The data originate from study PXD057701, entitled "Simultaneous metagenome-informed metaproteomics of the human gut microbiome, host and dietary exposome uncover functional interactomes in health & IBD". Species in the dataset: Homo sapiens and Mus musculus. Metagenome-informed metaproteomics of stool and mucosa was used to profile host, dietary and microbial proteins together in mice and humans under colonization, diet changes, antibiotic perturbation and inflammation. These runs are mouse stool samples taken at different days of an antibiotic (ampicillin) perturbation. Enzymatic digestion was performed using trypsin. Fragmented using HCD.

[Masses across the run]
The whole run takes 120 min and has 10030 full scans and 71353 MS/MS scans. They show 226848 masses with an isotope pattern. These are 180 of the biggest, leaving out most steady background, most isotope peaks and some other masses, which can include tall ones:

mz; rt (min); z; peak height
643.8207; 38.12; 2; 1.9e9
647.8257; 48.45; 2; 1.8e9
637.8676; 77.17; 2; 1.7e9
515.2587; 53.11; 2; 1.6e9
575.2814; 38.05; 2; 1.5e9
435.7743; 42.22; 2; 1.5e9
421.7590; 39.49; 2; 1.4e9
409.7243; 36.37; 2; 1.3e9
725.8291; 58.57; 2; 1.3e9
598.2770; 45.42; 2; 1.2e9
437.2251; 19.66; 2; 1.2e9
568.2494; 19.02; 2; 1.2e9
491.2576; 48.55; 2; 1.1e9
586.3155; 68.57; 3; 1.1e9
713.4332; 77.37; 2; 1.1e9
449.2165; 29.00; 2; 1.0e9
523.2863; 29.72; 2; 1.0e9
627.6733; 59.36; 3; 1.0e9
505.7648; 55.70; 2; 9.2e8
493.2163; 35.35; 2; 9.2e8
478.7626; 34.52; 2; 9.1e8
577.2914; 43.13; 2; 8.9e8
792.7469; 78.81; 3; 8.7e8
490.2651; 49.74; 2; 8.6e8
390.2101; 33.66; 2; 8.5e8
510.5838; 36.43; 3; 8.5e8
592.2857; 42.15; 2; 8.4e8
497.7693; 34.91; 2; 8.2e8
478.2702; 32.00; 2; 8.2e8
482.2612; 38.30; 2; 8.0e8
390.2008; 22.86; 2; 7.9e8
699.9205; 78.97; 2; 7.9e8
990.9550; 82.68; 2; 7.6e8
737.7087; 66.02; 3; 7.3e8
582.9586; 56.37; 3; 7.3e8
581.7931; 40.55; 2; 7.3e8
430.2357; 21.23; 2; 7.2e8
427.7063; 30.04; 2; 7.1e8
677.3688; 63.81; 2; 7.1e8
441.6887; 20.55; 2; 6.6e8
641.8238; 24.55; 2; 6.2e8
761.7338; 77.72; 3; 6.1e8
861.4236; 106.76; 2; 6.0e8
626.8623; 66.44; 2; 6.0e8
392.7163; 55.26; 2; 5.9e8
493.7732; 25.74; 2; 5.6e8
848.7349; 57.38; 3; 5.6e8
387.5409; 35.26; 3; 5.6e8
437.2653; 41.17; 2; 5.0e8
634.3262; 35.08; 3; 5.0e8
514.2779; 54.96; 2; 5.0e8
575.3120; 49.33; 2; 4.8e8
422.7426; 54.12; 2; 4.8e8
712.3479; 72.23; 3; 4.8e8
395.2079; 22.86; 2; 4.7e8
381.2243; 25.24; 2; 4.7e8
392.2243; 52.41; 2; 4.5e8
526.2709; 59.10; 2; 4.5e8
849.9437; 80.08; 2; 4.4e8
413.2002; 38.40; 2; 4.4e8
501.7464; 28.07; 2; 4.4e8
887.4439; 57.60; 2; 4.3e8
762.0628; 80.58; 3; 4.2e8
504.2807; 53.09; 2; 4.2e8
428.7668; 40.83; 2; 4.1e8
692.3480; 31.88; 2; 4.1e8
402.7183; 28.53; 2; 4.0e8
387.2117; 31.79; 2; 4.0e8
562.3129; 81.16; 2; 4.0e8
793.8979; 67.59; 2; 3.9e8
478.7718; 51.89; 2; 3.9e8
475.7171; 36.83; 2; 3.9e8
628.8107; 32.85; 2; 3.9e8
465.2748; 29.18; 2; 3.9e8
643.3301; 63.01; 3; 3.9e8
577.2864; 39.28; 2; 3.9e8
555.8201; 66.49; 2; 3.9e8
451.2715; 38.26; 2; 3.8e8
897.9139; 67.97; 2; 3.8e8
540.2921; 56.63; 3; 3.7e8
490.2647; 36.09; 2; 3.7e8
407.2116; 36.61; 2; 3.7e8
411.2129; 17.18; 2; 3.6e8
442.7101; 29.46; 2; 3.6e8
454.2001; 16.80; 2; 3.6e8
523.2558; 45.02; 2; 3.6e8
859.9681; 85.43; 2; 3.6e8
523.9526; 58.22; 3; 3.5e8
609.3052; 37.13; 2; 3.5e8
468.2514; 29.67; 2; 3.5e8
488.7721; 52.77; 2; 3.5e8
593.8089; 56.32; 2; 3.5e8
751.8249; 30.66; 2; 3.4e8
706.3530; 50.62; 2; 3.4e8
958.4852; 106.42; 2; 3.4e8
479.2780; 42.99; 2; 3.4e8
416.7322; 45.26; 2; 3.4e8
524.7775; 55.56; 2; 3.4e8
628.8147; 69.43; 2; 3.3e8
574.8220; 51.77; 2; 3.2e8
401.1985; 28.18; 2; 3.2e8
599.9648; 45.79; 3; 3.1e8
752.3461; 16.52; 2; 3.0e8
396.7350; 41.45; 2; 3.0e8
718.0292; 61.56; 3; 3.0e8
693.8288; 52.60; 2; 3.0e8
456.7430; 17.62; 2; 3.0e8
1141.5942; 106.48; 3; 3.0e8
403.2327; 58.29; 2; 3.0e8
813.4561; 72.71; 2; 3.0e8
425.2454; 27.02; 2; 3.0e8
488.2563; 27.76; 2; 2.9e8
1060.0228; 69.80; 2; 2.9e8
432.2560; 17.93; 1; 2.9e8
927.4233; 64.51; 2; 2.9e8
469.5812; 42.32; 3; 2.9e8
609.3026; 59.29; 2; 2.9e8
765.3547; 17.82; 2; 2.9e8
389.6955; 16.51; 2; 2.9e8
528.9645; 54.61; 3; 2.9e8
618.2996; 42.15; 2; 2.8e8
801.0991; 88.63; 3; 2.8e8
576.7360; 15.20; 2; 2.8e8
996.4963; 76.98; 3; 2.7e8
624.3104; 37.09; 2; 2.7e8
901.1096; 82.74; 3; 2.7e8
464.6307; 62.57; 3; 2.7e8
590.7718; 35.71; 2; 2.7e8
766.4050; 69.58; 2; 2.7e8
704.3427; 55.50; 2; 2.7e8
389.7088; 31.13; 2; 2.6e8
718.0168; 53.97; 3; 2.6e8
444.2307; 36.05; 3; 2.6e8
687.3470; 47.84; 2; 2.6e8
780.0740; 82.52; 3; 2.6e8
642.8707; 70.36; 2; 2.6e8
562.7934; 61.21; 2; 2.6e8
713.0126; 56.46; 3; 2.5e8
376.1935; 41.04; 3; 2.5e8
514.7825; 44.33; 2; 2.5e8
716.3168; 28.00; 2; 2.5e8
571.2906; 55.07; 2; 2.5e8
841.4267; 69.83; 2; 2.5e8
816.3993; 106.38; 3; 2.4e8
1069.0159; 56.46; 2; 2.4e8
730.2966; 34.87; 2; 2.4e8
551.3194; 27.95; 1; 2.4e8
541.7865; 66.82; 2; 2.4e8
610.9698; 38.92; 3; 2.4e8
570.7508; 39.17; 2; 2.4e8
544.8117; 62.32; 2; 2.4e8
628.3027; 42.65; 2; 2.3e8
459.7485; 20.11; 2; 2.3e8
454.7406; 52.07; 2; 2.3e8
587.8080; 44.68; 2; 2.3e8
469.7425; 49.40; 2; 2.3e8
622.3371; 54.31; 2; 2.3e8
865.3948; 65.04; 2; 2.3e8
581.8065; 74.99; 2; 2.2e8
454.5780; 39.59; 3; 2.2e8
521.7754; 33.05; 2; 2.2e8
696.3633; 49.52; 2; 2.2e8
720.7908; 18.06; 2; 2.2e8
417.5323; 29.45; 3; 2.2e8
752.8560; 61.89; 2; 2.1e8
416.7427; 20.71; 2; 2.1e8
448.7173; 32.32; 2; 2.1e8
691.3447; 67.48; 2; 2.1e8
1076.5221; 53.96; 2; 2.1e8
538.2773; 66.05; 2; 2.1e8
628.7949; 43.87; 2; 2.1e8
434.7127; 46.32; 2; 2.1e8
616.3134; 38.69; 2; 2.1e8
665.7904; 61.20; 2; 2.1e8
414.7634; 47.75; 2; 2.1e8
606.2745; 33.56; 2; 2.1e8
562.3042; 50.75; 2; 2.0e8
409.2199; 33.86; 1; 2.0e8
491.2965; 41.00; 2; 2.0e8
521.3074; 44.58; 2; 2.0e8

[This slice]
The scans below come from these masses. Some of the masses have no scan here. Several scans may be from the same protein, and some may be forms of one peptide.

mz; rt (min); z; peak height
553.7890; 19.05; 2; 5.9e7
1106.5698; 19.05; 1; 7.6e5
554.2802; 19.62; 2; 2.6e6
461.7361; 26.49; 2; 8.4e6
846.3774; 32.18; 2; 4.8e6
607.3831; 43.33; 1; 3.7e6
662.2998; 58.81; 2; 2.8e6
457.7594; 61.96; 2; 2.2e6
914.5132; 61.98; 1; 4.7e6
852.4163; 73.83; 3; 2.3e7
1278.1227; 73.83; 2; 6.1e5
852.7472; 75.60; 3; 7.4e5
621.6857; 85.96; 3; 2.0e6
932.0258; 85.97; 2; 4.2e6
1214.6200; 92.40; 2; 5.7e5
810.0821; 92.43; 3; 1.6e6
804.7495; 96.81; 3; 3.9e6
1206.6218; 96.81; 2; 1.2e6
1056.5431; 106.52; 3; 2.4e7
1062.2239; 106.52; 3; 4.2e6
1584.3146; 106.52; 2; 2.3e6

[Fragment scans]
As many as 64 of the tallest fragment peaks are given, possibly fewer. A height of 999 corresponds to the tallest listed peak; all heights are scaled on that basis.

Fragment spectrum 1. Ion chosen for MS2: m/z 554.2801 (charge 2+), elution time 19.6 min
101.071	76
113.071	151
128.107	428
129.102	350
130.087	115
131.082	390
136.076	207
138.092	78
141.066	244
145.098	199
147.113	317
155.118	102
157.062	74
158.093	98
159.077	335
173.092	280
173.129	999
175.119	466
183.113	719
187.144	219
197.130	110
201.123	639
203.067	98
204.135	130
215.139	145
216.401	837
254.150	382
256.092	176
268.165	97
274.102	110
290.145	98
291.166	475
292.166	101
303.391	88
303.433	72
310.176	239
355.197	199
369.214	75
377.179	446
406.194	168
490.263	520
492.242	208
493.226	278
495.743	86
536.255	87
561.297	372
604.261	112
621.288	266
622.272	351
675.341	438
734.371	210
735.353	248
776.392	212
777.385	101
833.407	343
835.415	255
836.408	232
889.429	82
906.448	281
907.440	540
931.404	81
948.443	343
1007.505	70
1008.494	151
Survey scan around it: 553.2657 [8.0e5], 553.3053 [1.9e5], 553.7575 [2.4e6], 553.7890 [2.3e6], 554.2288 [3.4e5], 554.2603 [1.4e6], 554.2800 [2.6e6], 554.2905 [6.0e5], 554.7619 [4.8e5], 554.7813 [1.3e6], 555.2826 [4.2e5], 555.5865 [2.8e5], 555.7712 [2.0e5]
Proposed peptides:
* VTATIESN[Deamidated]SGK: secure
Protein: Calcium-activated chloride channel regulator 4A (Clca4a, Q6Q473, Mus musculus)
Explained peaks: 129.10 -> y1-H2O | 130.09 -> y1-NH3 | 147.11 -> y1 | 173.13 -> a2 | 183.11 -> b2-H2O | 201.12 -> b2 | 204.14 -> y2 | 254.15 -> b3-H2O | 291.17 -> y3 | 355.20 -> b4-H2O | 406.19 -> y4 | 493.23 -> y5 | 495.74 -> y10-H2O²⁺ | 604.26 -> y6-H2O | 622.27 -> y6 | 735.35 -> y7 | 836.41 -> y8 | 889.43 -> y9-H2O | 907.44 -> y9 | 1008.49 -> y10

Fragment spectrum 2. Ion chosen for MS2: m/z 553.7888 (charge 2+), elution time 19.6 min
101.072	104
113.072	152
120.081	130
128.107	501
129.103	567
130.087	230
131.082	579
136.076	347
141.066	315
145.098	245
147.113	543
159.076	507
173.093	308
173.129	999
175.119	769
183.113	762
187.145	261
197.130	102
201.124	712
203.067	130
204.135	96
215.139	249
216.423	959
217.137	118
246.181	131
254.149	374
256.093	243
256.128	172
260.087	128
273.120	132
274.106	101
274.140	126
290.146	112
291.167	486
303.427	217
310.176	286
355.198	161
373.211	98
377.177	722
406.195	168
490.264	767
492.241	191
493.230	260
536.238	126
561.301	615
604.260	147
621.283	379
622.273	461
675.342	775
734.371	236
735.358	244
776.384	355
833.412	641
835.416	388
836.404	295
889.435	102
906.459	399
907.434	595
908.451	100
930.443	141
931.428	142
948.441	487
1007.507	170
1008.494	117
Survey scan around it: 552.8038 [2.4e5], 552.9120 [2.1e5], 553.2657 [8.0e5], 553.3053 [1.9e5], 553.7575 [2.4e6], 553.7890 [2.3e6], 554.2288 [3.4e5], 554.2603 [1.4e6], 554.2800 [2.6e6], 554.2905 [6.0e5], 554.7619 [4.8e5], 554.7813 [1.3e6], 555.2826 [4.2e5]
Compared with scan 1, this peptide measures about 0.98 Da lighter. The peaks in common include that scan's b2, y1, y2 and y3. Moved by the same mass: scan 1's y5 to 492.24, y6 to 621.28, y7 to 734.37, y8 to 835.42, y9 to 906.46.
Proposed peptides:
* VTATIESNSGK: secure
Protein: Calcium-activated chloride channel regulator 4A (Clca4a, Q6Q473, Mus musculus)
Explained peaks: 129.10 -> y1-H2O | 130.09 -> y1-NH3 | 147.11 -> y1 | 173.13 -> a2 | 183.11 -> b2-H2O | 201.12 -> b2 | 204.14 -> y2 | 254.15 -> b3-H2O | 274.14 -> y3-NH3 | 291.17 -> y3 | 355.20 -> b4-H2O | 373.21 -> b4 | 492.24 -> y5 | 604.26 -> y6-NH3 | 621.28 -> y6 | 734.37 -> y7 | 835.42 -> y8 | 889.44 -> y9-NH3 | 906.46 -> y9 | 1007.51 -> y10

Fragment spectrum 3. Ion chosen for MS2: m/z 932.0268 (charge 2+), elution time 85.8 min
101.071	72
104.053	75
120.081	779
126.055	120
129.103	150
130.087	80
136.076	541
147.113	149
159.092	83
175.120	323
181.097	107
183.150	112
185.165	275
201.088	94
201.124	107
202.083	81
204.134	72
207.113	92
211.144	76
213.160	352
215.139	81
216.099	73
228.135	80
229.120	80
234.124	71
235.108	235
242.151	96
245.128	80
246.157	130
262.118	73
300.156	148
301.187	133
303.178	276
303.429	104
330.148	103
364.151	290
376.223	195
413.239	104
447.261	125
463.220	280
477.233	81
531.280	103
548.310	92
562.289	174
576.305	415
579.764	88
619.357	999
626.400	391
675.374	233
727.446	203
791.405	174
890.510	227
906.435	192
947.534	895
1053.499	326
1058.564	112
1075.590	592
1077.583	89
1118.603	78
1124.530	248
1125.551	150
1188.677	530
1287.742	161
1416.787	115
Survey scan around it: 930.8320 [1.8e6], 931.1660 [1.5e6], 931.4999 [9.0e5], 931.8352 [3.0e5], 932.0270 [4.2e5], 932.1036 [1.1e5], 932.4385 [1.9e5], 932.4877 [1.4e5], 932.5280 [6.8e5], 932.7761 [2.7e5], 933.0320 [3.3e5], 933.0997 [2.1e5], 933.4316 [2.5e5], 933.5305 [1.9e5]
Proposed peptides:
* IVYAEVLQGYTPIIGAR: secure
Protein: Calcium-activated chloride channel regulator 4A (Clca4a, Q6Q473, Mus musculus)
Explained peaks: 101.07 -> Q immonium | 136.08 -> Y immonium | 175.12 -> y1 | 183.15 -> internal-PI-CO | 185.17 -> a2 | 201.09 -> internal-AE | 201.12 -> internal-EV-CO | 207.11 -> internal-YA-CO | 211.14 -> internal-PI | 213.16 -> b2 | 229.12 -> internal-EV | 235.11 -> internal-YA | 242.15 -> internal-LQ | 246.16 -> y2 | 300.16 -> internal-AEV | 303.18 -> y3 | 364.15 -> internal-YAE | 376.22 -> b3 | 413.24 -> internal-AEVL | 447.26 -> b4 | 463.22 -> internal-VYAE | 548.31 -> a5 | 576.31 -> b5 | 626.40 -> y6 | 675.37 -> b6 | 727.45 -> y7 | 890.51 -> y8 | 947.53 -> y9 | 1058.56 -> y10-NH3 | 1075.59 -> y10 | 1188.68 -> y11 | 1287.74 -> y12 | 1416.79 -> y13

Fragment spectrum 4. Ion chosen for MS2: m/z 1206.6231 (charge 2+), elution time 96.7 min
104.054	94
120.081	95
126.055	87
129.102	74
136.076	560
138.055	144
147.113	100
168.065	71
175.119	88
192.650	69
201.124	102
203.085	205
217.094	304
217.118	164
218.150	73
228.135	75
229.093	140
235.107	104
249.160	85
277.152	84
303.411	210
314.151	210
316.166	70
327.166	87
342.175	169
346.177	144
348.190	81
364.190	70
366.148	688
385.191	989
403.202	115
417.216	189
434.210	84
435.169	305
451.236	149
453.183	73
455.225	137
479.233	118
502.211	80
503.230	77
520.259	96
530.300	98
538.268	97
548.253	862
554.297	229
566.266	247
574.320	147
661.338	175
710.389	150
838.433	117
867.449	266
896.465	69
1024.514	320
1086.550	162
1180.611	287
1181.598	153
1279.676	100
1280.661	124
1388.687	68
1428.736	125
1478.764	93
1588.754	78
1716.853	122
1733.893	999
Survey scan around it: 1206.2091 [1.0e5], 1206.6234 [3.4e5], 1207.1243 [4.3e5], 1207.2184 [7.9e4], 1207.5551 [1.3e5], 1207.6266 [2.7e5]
Proposed peptides:
* MAYLSIPGTAQVGVWTYNLEAK: secure
Protein: Calcium-activated chloride channel regulator 4A (Clca4a, Q6Q473, Mus musculus)
Explained peaks: 104.05 -> M immonium | 129.10 -> y1-H2O | 136.08 -> Y immonium | 147.11 -> y1 | 201.12 -> y2-NH3 | 203.09 -> b2 | 218.15 -> y2 | 228.14 -> internal-QV | 235.11 -> internal-AY | 327.17 -> internal-PGTA | 346.18 -> internal-YLS-H2O | 348.19 -> internal-AYL | 364.19 -> internal-YLS | 366.15 -> b3 | 451.24 -> a4 | 455.23 -> internal-PGTAQ | 479.23 -> b4 | 538.27 -> a5 | 548.25 -> b5-H2O | 554.30 -> internal-PGTAQV | 566.27 -> b5 | 574.32 -> y5 | 661.34 -> b6-H2O | 838.43 -> y7 | 867.45 -> y16²⁺ | 1024.51 -> y8 | 1180.61 -> y10 | 1279.68 -> y11 | 1478.76 -> y13 | 1716.85 -> y16-NH3 | 1733.89 -> y16

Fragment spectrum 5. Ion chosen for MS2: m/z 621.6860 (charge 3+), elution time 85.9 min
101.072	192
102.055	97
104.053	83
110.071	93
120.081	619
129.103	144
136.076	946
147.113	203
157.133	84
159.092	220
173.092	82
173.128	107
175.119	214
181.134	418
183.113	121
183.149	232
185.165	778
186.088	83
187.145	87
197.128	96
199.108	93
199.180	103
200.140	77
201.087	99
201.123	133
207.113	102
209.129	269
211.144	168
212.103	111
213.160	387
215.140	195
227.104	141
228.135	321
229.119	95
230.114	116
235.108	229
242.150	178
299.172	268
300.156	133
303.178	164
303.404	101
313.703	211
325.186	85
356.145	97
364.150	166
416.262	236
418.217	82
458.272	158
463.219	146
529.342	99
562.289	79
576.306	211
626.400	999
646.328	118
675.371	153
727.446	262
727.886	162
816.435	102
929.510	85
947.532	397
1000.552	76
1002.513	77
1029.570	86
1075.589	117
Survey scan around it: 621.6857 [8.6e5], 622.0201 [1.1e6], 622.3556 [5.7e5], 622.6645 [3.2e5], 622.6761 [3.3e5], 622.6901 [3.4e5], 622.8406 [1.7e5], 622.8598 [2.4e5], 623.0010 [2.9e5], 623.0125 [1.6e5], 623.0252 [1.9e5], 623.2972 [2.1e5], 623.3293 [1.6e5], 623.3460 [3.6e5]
Same neutral mass as scan 3, at another charge and at about the same time. The peaks in common include that scan's b5, b6, y1, y3, y6, y7, y9 and y10.
Proposed peptides:
* IVYAEVLQGYTPIIGAR: secure
Protein: Calcium-activated chloride channel regulator 4A (Clca4a, Q6Q473, Mus musculus)
Explained peaks: 101.07 -> Q immonium | 102.06 -> E immonium | 136.08 -> Y immonium | 173.09 -> internal-AE-CO | 175.12 -> y1 | 183.15 -> internal-PI-CO | 185.17 -> a2 | 186.09 -> internal-QG | 199.11 -> internal-TP | 201.09 -> internal-AE | 201.12 -> internal-EV-CO | 207.11 -> internal-YA-CO | 211.14 -> internal-PI | 213.16 -> b2 | 229.12 -> internal-EV | 235.11 -> internal-YA | 242.15 -> internal-LQ | 299.17 -> internal-LQG | 300.16 -> internal-AEV | 303.18 -> y3 | 313.70 -> y6²⁺ | 364.15 -> internal-YAE | 416.26 -> y4 | 463.22 -> internal-VYAE | 529.34 -> y5 | 576.31 -> b5 | 626.40 -> y6 | 675.37 -> b6 | 727.45 -> y7 | 947.53 -> y9 | 1075.59 -> y10

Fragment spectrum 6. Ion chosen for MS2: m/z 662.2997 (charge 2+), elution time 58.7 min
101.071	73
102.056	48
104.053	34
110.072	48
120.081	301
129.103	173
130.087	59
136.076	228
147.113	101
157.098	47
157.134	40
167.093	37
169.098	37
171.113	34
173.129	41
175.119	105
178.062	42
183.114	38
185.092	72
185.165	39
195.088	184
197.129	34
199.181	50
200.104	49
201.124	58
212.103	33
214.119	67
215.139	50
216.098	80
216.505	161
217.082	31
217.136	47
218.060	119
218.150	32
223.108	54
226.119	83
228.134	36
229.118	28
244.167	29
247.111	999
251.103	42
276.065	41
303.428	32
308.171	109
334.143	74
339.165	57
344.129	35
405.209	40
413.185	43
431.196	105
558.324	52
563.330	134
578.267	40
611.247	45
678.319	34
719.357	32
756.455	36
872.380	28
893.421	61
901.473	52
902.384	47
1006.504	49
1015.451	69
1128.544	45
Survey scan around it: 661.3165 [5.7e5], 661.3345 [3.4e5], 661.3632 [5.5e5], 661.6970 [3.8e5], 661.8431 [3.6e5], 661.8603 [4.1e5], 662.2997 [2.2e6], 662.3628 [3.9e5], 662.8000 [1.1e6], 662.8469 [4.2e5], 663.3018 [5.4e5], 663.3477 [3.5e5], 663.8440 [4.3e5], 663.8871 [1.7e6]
Proposed peptides:
* VNTDTNTFPSPM: probable
Protein: Calcium-activated chloride channel regulator 4A (Clca4a, Q6Q473, Mus musculus)
Explained peaks: 104.05 -> M immonium | 120.08 -> F immonium | 214.12 -> b2 | 247.11 -> y2 | 334.14 -> y3 | 413.19 -> y4-H2O | 431.20 -> y4 | 578.27 -> y5

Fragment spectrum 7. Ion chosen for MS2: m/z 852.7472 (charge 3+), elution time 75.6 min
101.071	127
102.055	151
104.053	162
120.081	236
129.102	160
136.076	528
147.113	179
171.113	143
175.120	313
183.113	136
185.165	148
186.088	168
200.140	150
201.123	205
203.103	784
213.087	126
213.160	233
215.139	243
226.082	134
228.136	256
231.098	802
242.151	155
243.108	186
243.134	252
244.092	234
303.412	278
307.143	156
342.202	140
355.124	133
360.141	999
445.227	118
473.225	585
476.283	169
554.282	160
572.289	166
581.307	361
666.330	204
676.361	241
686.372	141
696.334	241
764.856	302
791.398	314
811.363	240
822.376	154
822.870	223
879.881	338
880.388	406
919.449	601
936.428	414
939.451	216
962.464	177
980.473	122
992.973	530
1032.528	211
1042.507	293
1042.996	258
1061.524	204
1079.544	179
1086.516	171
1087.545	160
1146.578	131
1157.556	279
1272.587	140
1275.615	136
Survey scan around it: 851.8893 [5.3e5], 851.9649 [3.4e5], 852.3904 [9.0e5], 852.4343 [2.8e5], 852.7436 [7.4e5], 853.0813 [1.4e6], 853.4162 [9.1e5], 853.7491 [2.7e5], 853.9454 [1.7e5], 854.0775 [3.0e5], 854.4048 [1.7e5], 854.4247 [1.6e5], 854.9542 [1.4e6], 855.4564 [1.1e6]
Proposed peptides:
* TEELVLLDN[Deamidated]GAGADAFKDDGVYSR: secure
Protein: Calcium-activated chloride channel regulator 4A (Clca4a, Q6Q473, Mus musculus)
Explained peaks: 102.06 -> E immonium | 120.08 -> F immonium | 136.08 -> Y immonium | 175.12 -> y1 | 185.17 -> internal-LV-CO | 186.09 -> internal-GAG | 203.10 -> a2 | 213.09 -> b2-H2O | 213.16 -> internal-LV | 215.14 -> internal-EL-CO | 231.10 -> b2 | 243.13 -> internal-EL | 244.09 -> internal-N[Deamidated]GA | 342.20 -> internal-ELV | 360.14 -> b3 | 445.23 -> a4 | 473.23 -> b4 | 554.28 -> b5-H2O | 572.29 -> b5 | 581.31 -> y5 | 696.33 -> y6 | 764.86 -> y15²⁺ | 811.36 -> y7 | 822.38 -> y16²⁺ | 822.87 -> y16²⁺ isotope | 879.88 -> y17²⁺ | 880.39 -> y17²⁺ isotope | 936.43 -> y18²⁺ | 939.45 -> y8 | 992.97 -> y19²⁺ | 1042.51 -> y20²⁺ | 1086.52 -> y9 | 1157.56 -> y10 | 1272.59 -> y11

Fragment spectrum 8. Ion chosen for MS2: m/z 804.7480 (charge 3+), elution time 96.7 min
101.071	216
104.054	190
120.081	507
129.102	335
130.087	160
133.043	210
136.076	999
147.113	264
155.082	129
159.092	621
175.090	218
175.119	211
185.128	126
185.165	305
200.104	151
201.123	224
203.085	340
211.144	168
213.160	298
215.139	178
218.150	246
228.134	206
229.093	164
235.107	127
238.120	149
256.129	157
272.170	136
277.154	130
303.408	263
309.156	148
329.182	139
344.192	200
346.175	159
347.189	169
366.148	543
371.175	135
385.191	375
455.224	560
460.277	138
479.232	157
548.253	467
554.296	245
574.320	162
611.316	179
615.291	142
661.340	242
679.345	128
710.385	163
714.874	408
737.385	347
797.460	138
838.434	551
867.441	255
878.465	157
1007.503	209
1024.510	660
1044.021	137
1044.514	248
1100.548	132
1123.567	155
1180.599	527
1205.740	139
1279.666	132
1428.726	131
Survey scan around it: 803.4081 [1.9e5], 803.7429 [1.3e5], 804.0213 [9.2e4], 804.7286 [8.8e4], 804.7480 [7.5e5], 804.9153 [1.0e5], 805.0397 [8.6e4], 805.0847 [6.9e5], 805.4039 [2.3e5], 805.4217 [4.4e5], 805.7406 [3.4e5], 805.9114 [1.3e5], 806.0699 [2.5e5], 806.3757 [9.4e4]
The same neutral mass as scan 4, in a different charge state and at about the same time. The peaks in common include that scan's y1, y2, y5, y7, y8, y10, y11 and y16²⁺.
Proposed peptides:
* MAYLSIPGTAQVGVWTYNLEAK: secure
Protein: Calcium-activated chloride channel regulator 4A (Clca4a, Q6Q473, Mus musculus)
Explained peaks: 101.07 -> Q immonium | 104.05 -> M immonium | 129.10 -> y1-H2O | 130.09 -> y1-NH3 | 136.08 -> Y immonium | 147.11 -> y1 | 155.08 -> internal-PG | 159.09 -> W immonium | 175.09 -> a2 | 200.10 -> internal-AQ | 201.12 -> y2-NH3 | 203.09 -> b2 | 211.14 -> internal-IP | 218.15 -> y2 | 228.13 -> internal-QV | 235.11 -> internal-AY | 238.12 -> internal-PGT-H2O | 256.13 -> internal-PGT | 277.15 -> internal-YL | 329.18 -> y3-H2O | 347.19 -> y3 | 366.15 -> b3 | 455.22 -> internal-PGTAQ | 460.28 -> y4 | 479.23 -> b4 | 548.25 -> b5-H2O | 554.30 -> internal-PGTAQV | 574.32 -> y5 | 661.34 -> b6-H2O | 679.35 -> b6 | 737.39 -> y6 | 838.43 -> y7 | 867.44 -> y16²⁺ | 1024.51 -> y8 | 1123.57 -> y9 | 1180.60 -> y10 | 1279.67 -> y11

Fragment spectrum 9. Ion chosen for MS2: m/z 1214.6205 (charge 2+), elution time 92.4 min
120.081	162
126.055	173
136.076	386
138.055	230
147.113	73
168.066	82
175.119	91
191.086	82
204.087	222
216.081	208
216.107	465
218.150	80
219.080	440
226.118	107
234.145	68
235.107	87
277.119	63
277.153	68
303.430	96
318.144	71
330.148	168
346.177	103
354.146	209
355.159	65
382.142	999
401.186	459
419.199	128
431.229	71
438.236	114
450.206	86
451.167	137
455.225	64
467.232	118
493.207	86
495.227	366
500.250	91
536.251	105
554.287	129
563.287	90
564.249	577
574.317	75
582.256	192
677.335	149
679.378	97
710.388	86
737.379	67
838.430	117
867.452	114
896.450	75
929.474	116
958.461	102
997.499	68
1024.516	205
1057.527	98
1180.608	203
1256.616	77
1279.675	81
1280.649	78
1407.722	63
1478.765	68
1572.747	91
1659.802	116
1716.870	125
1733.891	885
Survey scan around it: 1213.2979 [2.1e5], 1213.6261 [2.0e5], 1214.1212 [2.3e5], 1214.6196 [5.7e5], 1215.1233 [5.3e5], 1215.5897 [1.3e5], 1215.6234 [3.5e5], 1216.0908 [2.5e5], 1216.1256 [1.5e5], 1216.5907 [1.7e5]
Relative to scan 4, this peptide measures about 15.99 Da heavier. The peaks in common include scan 4's y5, y7, y8, y10, y11, y13, y16 and y16²⁺. Shifted by that mass: scan 4's b2 to 219.08, b3 to 382.14, b4 to 495.23, b5 to 582.26.
Proposed peptides:
* M[Oxidation]AYLSIPGTAQVGVWTYNLEAK: secure
Protein: Calcium-activated chloride channel regulator 4A (Clca4a, Q6Q473, Mus musculus)
Explained peaks: 136.08 -> Y immonium | 147.11 -> y1 | 191.09 -> a2 | 218.15 -> y2 | 219.08 -> b2 | 235.11 -> internal-AY | 277.15 -> internal-YL | 318.14 -> b3-CH4SO | 354.15 -> a3 | 382.14 -> b3 | 431.23 -> b4-CH4SO | 455.23 -> internal-PGTAQ | 467.23 -> a4 | 495.23 -> b4 | 564.25 -> b5-H2O | 574.32 -> y5 | 582.26 -> b5 | 677.34 -> b6-H2O | 737.38 -> y6 | 838.43 -> y7 | 867.45 -> y16²⁺ | 1024.52 -> y8 | 1180.61 -> y10 | 1279.68 -> y11 | 1407.72 -> y12 | 1478.77 -> y13 | 1716.87 -> y16-NH3 | 1733.89 -> y16
Probable second peptide in the scan: FESFFLSSTQAQQSYLQGFSK/2 at m/z 1215.59, with 234.15 -> y2 | 277.12 -> b2 | 438.24 -> y4 | 679.38 -> y6 | 929.47 -> y8 | 1057.53 -> y9 | 1659.80 -> y15

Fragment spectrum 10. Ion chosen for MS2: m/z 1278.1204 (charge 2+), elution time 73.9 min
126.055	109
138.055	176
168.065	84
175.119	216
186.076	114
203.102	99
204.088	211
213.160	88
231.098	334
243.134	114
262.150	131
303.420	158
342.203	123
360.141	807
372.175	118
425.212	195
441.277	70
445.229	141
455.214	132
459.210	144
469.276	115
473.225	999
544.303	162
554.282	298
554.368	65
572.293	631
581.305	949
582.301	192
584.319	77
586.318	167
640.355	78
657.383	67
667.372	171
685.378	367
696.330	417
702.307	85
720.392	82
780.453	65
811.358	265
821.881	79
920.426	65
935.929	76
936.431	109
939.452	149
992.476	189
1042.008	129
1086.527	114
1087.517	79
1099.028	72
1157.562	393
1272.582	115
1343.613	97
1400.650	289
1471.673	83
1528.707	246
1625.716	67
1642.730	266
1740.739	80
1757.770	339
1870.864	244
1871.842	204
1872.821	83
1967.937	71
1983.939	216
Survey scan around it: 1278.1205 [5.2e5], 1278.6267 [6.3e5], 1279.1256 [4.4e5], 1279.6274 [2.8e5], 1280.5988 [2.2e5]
Relative to scan 7, the neutral mass is about 0.99 Da lighter. Shared peaks include that scan's y1, y5, y6, y7, y8, y9, y10 and y11. Moved by the same mass, divided by the ion's charge: that scan's y16²⁺ to 821.88, y18²⁺ to 935.93, y19²⁺ to 992.48, y20²⁺ to 1042.01.
Proposed peptides:
* TEELVLLDNGAGADAFKDDGVYSR: secure
Protein: Calcium-activated chloride channel regulator 4A (Clca4a, Q6Q473, Mus musculus)
Explained peaks: 175.12 -> y1 | 203.10 -> a2 | 213.16 -> internal-LV | 231.10 -> b2 | 243.13 -> internal-EL | 262.15 -> y2 | 342.20 -> internal-ELV | 360.14 -> b3 | 372.18 -> internal-EEL | 425.21 -> y3 | 445.23 -> a4 | 455.21 -> b4-H2O | 473.23 -> b4 | 554.28 -> b5-H2O | 572.29 -> b5 | 581.31 -> y5 | 657.38 -> a6 | 667.37 -> b6-H2O | 685.38 -> b6 | 696.33 -> y6 | 780.45 -> b7-H2O | 811.36 -> y7 | 821.88 -> y16²⁺ | 935.93 -> y18²⁺ | 936.43 -> y18²⁺ isotope | 939.45 -> y8 | 992.48 -> y19²⁺ | 1042.01 -> y20²⁺ | 1086.53 -> y9 | 1157.56 -> y10 | 1272.58 -> y11 | 1343.61 -> y12 | 1400.65 -> y13 | 1471.67 -> y14 | 1528.71 -> y15 | 1625.72 -> y16-NH3 | 1642.73 -> y16 | 1740.74 -> y17-NH3 | 1757.77 -> y17 | 1870.86 -> y18 | 1983.94 -> y19

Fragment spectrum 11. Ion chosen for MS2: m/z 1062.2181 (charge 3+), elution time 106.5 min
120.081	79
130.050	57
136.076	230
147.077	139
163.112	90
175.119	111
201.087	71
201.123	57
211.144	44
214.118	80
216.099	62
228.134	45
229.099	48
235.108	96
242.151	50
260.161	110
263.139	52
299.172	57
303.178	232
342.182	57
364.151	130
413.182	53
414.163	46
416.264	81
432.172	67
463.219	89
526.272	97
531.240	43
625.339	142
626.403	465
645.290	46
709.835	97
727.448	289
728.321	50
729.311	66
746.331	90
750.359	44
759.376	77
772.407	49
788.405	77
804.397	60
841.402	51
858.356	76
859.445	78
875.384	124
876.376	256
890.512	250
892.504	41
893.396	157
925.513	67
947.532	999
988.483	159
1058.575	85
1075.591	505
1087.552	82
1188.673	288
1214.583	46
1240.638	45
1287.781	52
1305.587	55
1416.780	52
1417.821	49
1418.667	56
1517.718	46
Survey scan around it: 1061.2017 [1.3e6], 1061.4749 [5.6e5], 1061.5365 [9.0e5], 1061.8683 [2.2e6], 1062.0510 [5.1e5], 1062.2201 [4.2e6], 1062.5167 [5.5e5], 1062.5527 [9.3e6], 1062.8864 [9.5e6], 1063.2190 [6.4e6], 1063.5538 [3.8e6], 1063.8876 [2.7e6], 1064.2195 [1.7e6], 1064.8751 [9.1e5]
Proposed peptides:
* VNTDTNTFPSPM[Oxidation]IVYAEVLQGYTPIIGAR picked at isotope +1: favoured
Protein: Calcium-activated chloride channel regulator 4A (Clca4a, Q6Q473, Mus musculus), if the peptide is right
Explained peaks: 120.08 -> F immonium | 136.08 -> Y immonium | 175.12 -> y1 | 201.09 -> internal-AE | 211.14 -> internal-PI | 214.12 -> b2 | 216.10 -> internal-NT | 235.11 -> internal-YA | 242.15 -> internal-LQ | 263.14 -> internal-VY | 299.17 -> internal-LQG | 303.18 -> y3 | 364.15 -> internal-YAE | 416.26 -> y4 | 432.17 -> internal-NTDT | 463.22 -> internal-VYAE | 531.24 -> b5 | 626.40 -> y6 | 645.29 -> b6 | 727.45 -> y7 | 728.32 -> b7-H2O | 729.31 -> b7-NH3 | 746.33 -> b7 | 875.38 -> b8-H2O | 876.38 -> b8-NH3 | 890.51 -> y8 | 893.40 -> b8 | 947.53 -> y9 | 1058.58 -> y10-NH3 | 1075.59 -> y10 | 1188.67 -> y11 | 1416.78 -> y13

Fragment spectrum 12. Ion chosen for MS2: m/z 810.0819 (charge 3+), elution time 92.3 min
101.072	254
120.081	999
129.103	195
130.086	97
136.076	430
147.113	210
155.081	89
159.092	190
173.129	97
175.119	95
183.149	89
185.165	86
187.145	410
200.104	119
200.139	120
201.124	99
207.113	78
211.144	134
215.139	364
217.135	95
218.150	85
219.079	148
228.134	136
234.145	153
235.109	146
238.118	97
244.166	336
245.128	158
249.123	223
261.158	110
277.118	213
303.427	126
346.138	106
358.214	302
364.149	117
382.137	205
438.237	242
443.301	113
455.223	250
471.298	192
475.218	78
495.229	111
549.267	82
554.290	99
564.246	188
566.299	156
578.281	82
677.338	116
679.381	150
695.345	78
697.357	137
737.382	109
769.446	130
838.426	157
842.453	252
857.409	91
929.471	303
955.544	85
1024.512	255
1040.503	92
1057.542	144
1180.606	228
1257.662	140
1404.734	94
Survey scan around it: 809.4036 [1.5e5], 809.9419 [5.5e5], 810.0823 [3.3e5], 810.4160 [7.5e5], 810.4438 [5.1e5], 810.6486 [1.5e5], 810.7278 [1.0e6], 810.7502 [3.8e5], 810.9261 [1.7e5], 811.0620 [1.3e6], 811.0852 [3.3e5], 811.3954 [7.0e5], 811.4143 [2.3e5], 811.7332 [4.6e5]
The same neutral mass as scan 9, at another charge and at about the same time. Shared peaks include scan 9's b3, b4, y1, y2, y6, y7, y8 and y10.
Proposed peptides:
* M[Oxidation]AYLSIPGTAQVGVWTYNLEAK: probable
Protein: Calcium-activated chloride channel regulator 4A (Clca4a, Q6Q473, Mus musculus)
Explained peaks: 101.07 -> Q immonium | 129.10 -> y1-H2O | 130.09 -> y1-NH3 | 136.08 -> Y immonium | 147.11 -> y1 | 155.08 -> b2-CH4SO | 159.09 -> W immonium | 200.14 -> y2-H2O | 201.12 -> y2-NH3 | 218.15 -> y2 | 219.08 -> b2 | 382.14 -> b3 | 455.22 -> internal-PGTAQ | 495.23 -> b4 | 554.29 -> internal-PGTAQV | 564.25 -> b5-H2O | 677.34 -> b6-H2O | 695.35 -> b6 | 737.38 -> y6 | 838.43 -> y7 | 1024.51 -> y8 | 1180.61 -> y10 | 1404.73 -> b14
Probable second peptide in the scan: FESFFLSSTQAQQSYLQGFSK/3 at m/z 810.73, with 234.15 -> y2 | 277.12 -> b2 | 364.15 -> b3 | 438.24 -> y4 | 566.30 -> y5 | 679.38 -> y6 | 929.47 -> y8

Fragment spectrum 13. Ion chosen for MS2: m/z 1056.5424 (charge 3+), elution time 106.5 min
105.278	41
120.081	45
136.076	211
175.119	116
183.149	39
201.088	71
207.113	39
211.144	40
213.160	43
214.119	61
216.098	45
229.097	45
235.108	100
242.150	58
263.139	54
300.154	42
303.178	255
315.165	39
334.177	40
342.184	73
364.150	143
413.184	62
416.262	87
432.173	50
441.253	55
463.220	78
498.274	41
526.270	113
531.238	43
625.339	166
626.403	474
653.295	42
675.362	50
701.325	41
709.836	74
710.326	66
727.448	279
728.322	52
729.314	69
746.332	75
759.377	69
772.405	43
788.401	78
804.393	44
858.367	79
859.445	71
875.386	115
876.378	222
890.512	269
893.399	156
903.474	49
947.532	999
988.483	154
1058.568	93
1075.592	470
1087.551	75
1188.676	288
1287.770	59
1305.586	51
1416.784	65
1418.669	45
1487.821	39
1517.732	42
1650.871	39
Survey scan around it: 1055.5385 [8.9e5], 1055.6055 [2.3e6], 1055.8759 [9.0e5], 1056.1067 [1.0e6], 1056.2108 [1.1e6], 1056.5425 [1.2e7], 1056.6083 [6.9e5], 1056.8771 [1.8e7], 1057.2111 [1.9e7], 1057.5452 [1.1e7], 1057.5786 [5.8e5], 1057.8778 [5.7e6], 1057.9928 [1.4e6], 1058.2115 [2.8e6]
Relative to scan 3, this peptide measures about 1304.57 Da heavier. Shared peaks include scan 3's y3, y6, y7, y8, y9, y10, y11 and y13. Moved by the same mass: that scan's b2 to 1517.73 (b14 here).
Proposed peptides:
* VNTDTNTFPSPMIVYAEVLQGYTPIIGAR: secure
Protein: Calcium-activated chloride channel regulator 4A (Clca4a, Q6Q473, Mus musculus)
Explained peaks: 120.08 -> F immonium | 136.08 -> Y immonium | 175.12 -> y1 | 183.15 -> internal-PI-CO | 201.09 -> internal-AE | 207.11 -> internal-YA-CO | 211.14 -> internal-PI | 213.16 -> internal-IV | 214.12 -> b2 | 216.10 -> internal-NT | 235.11 -> internal-YA | 242.15 -> internal-LQ | 263.14 -> internal-VY | 300.15 -> internal-AEV | 303.18 -> y3 | 315.17 -> b3 | 334.18 -> internal-VYA | 342.18 -> internal-PMI | 364.15 -> internal-YAE | 413.18 -> internal-PSPM | 416.26 -> y4 | 432.17 -> internal-NTDT | 441.25 -> internal-PMIV | 463.22 -> internal-VYAE | 526.27 -> internal-PSPMI | 531.24 -> b5 | 625.34 -> internal-PSPMIV | 626.40 -> y6 | 727.45 -> y7 | 728.32 -> b7-H2O | 746.33 -> b7 | 875.39 -> b8-H2O | 876.38 -> b8-NH3 | 890.51 -> y8 | 893.40 -> b8 | 947.53 -> y9 | 1058.57 -> y10-NH3 | 1075.59 -> y10 | 1188.68 -> y11 | 1305.59 -> b12 | 1416.78 -> y13 | 1418.67 -> b13 | 1487.82 -> y14 | 1517.73 -> b14

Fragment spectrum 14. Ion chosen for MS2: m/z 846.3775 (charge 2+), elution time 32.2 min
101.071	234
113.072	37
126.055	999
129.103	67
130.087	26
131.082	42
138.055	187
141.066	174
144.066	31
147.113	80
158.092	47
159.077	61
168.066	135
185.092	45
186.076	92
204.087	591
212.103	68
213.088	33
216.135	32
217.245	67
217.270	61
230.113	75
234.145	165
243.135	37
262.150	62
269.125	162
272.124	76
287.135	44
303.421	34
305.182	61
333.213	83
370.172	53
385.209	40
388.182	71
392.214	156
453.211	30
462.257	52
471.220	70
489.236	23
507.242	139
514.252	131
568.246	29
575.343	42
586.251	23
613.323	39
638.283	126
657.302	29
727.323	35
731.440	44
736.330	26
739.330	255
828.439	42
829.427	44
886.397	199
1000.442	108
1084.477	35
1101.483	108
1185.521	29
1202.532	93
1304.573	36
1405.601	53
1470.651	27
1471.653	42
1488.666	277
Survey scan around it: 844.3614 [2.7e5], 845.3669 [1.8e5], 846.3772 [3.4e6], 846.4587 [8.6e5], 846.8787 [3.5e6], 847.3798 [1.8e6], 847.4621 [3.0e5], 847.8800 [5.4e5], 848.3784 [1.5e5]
Proposed peptides:
* GTQTTN[HexNAc]FTMDSASK: uncertain
* GTQTT[HexNAc]NFTMDSASK: outside chance
* GTQT[HexNAc]TNFTMDSASK: outside chance
Protein: Calcium-activated chloride channel regulator 4A (Clca4a, Q6Q473, Mus musculus)
Explained peaks, assuming the first: 101.07 -> Q immonium | 129.10 -> y1-H2O | 130.09 -> y1-NH3 | 131.08 -> a2 | 141.07 -> b2-H2O | 147.11 -> y1 | 159.08 -> b2 | 216.14 -> y2-H2O | 234.15 -> y2 | 269.13 -> b3-H2O | 287.14 -> b3 | 305.18 -> y3 | 370.17 -> y7²⁺ | 388.18 -> b4 | 392.21 -> y4 | 471.22 -> b5-H2O | 489.24 -> b5 | 507.24 -> y5 | 638.28 -> y6 | 739.33 -> y7 | 886.40 -> y8 | 1185.52 -> b9 | 1304.57 -> y10

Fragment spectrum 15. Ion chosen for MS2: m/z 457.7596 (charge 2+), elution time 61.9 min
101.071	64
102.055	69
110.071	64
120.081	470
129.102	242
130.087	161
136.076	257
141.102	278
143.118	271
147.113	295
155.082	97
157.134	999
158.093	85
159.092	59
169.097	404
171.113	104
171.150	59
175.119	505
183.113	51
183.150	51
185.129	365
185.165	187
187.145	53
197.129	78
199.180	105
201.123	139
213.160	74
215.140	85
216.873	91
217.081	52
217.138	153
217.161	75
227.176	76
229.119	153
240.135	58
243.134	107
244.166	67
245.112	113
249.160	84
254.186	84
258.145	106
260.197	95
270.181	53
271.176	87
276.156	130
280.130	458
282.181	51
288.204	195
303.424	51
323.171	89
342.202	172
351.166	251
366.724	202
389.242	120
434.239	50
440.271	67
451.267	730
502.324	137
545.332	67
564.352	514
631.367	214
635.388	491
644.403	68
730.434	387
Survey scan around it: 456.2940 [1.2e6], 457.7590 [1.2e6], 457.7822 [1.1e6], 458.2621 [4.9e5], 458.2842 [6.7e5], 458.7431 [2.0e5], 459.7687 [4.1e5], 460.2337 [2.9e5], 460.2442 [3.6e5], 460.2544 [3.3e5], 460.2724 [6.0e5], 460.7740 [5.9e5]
Proposed peptides:
* [Gln->pyro-Glu]-QAPAIYLR: secure
Protein: Calcium-activated chloride channel regulator 4A (Clca4a, Q6Q473, Mus musculus)
Explained peaks: 101.07 -> Q immonium | 136.08 -> Y immonium | 155.08 -> a2 | 158.09 -> y1-NH3 | 175.12 -> y1 | 240.14 -> internal-APA | 271.18 -> y2-NH3 | 280.13 -> b3 | 282.18 -> internal-PAI | 288.20 -> y2 | 323.17 -> a4 | 351.17 -> b4 | 366.72 -> y6²⁺ | 434.24 -> y3-NH3 | 451.27 -> y3 | 564.35 -> y4 | 635.39 -> y5

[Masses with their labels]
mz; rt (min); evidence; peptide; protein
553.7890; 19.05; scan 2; VTATIESNSGK; Clca4a
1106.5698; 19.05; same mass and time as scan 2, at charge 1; VTATIESNSGK; Clca4a
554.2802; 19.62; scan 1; VTATIESN[Deamidated]SGK; Clca4a
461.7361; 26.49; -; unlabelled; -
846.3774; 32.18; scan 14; GTQTTN[HexNAc]FTMDSASK (site uncertain); Clca4a
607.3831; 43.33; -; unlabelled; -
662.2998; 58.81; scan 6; VNTDTNTFPSPM; Clca4a
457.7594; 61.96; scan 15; [Gln->pyro-Glu]-QAPAIYLR; Clca4a
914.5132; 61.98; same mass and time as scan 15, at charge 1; [Gln->pyro-Glu]-QAPAIYLR; Clca4a
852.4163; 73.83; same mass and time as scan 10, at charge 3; TEELVLLDNGAGADAFKDDGVYSR; Clca4a
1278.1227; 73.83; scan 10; TEELVLLDNGAGADAFKDDGVYSR; Clca4a
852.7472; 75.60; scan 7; TEELVLLDN[Deamidated]GAGADAFKDDGVYSR; Clca4a
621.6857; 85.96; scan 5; IVYAEVLQGYTPIIGAR; Clca4a
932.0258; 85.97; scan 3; IVYAEVLQGYTPIIGAR; Clca4a
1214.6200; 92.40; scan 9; M[Oxidation]AYLSIPGTAQVGVWTYNLEAK; Clca4a
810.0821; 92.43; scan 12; M[Oxidation]AYLSIPGTAQVGVWTYNLEAK; Clca4a
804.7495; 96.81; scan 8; MAYLSIPGTAQVGVWTYNLEAK; Clca4a
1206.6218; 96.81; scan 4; MAYLSIPGTAQVGVWTYNLEAK; Clca4a
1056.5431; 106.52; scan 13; VNTDTNTFPSPMIVYAEVLQGYTPIIGAR; Clca4a
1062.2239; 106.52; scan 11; VNTDTNTFPSPM[Oxidation]IVYAEVLQGYTPIIGAR picked at isotope +1 (uncertain); Clca4a, if the peptide is right
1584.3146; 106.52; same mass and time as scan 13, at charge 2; VNTDTNTFPSPMIVYAEVLQGYTPIIGAR; Clca4a

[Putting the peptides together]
- Scans 1, 2, 3, 4, 5, 6, 7, 8, 9, 10, 12, 13, 14 and 15: 8 peptides of Calcium-activated chloride channel regulator 4A (Clca4a, Q6Q473, Mus musculus). These scans cover residues 527-534, 538-573 and 601-664 of its 924 residues. Scan 11 may belong here too.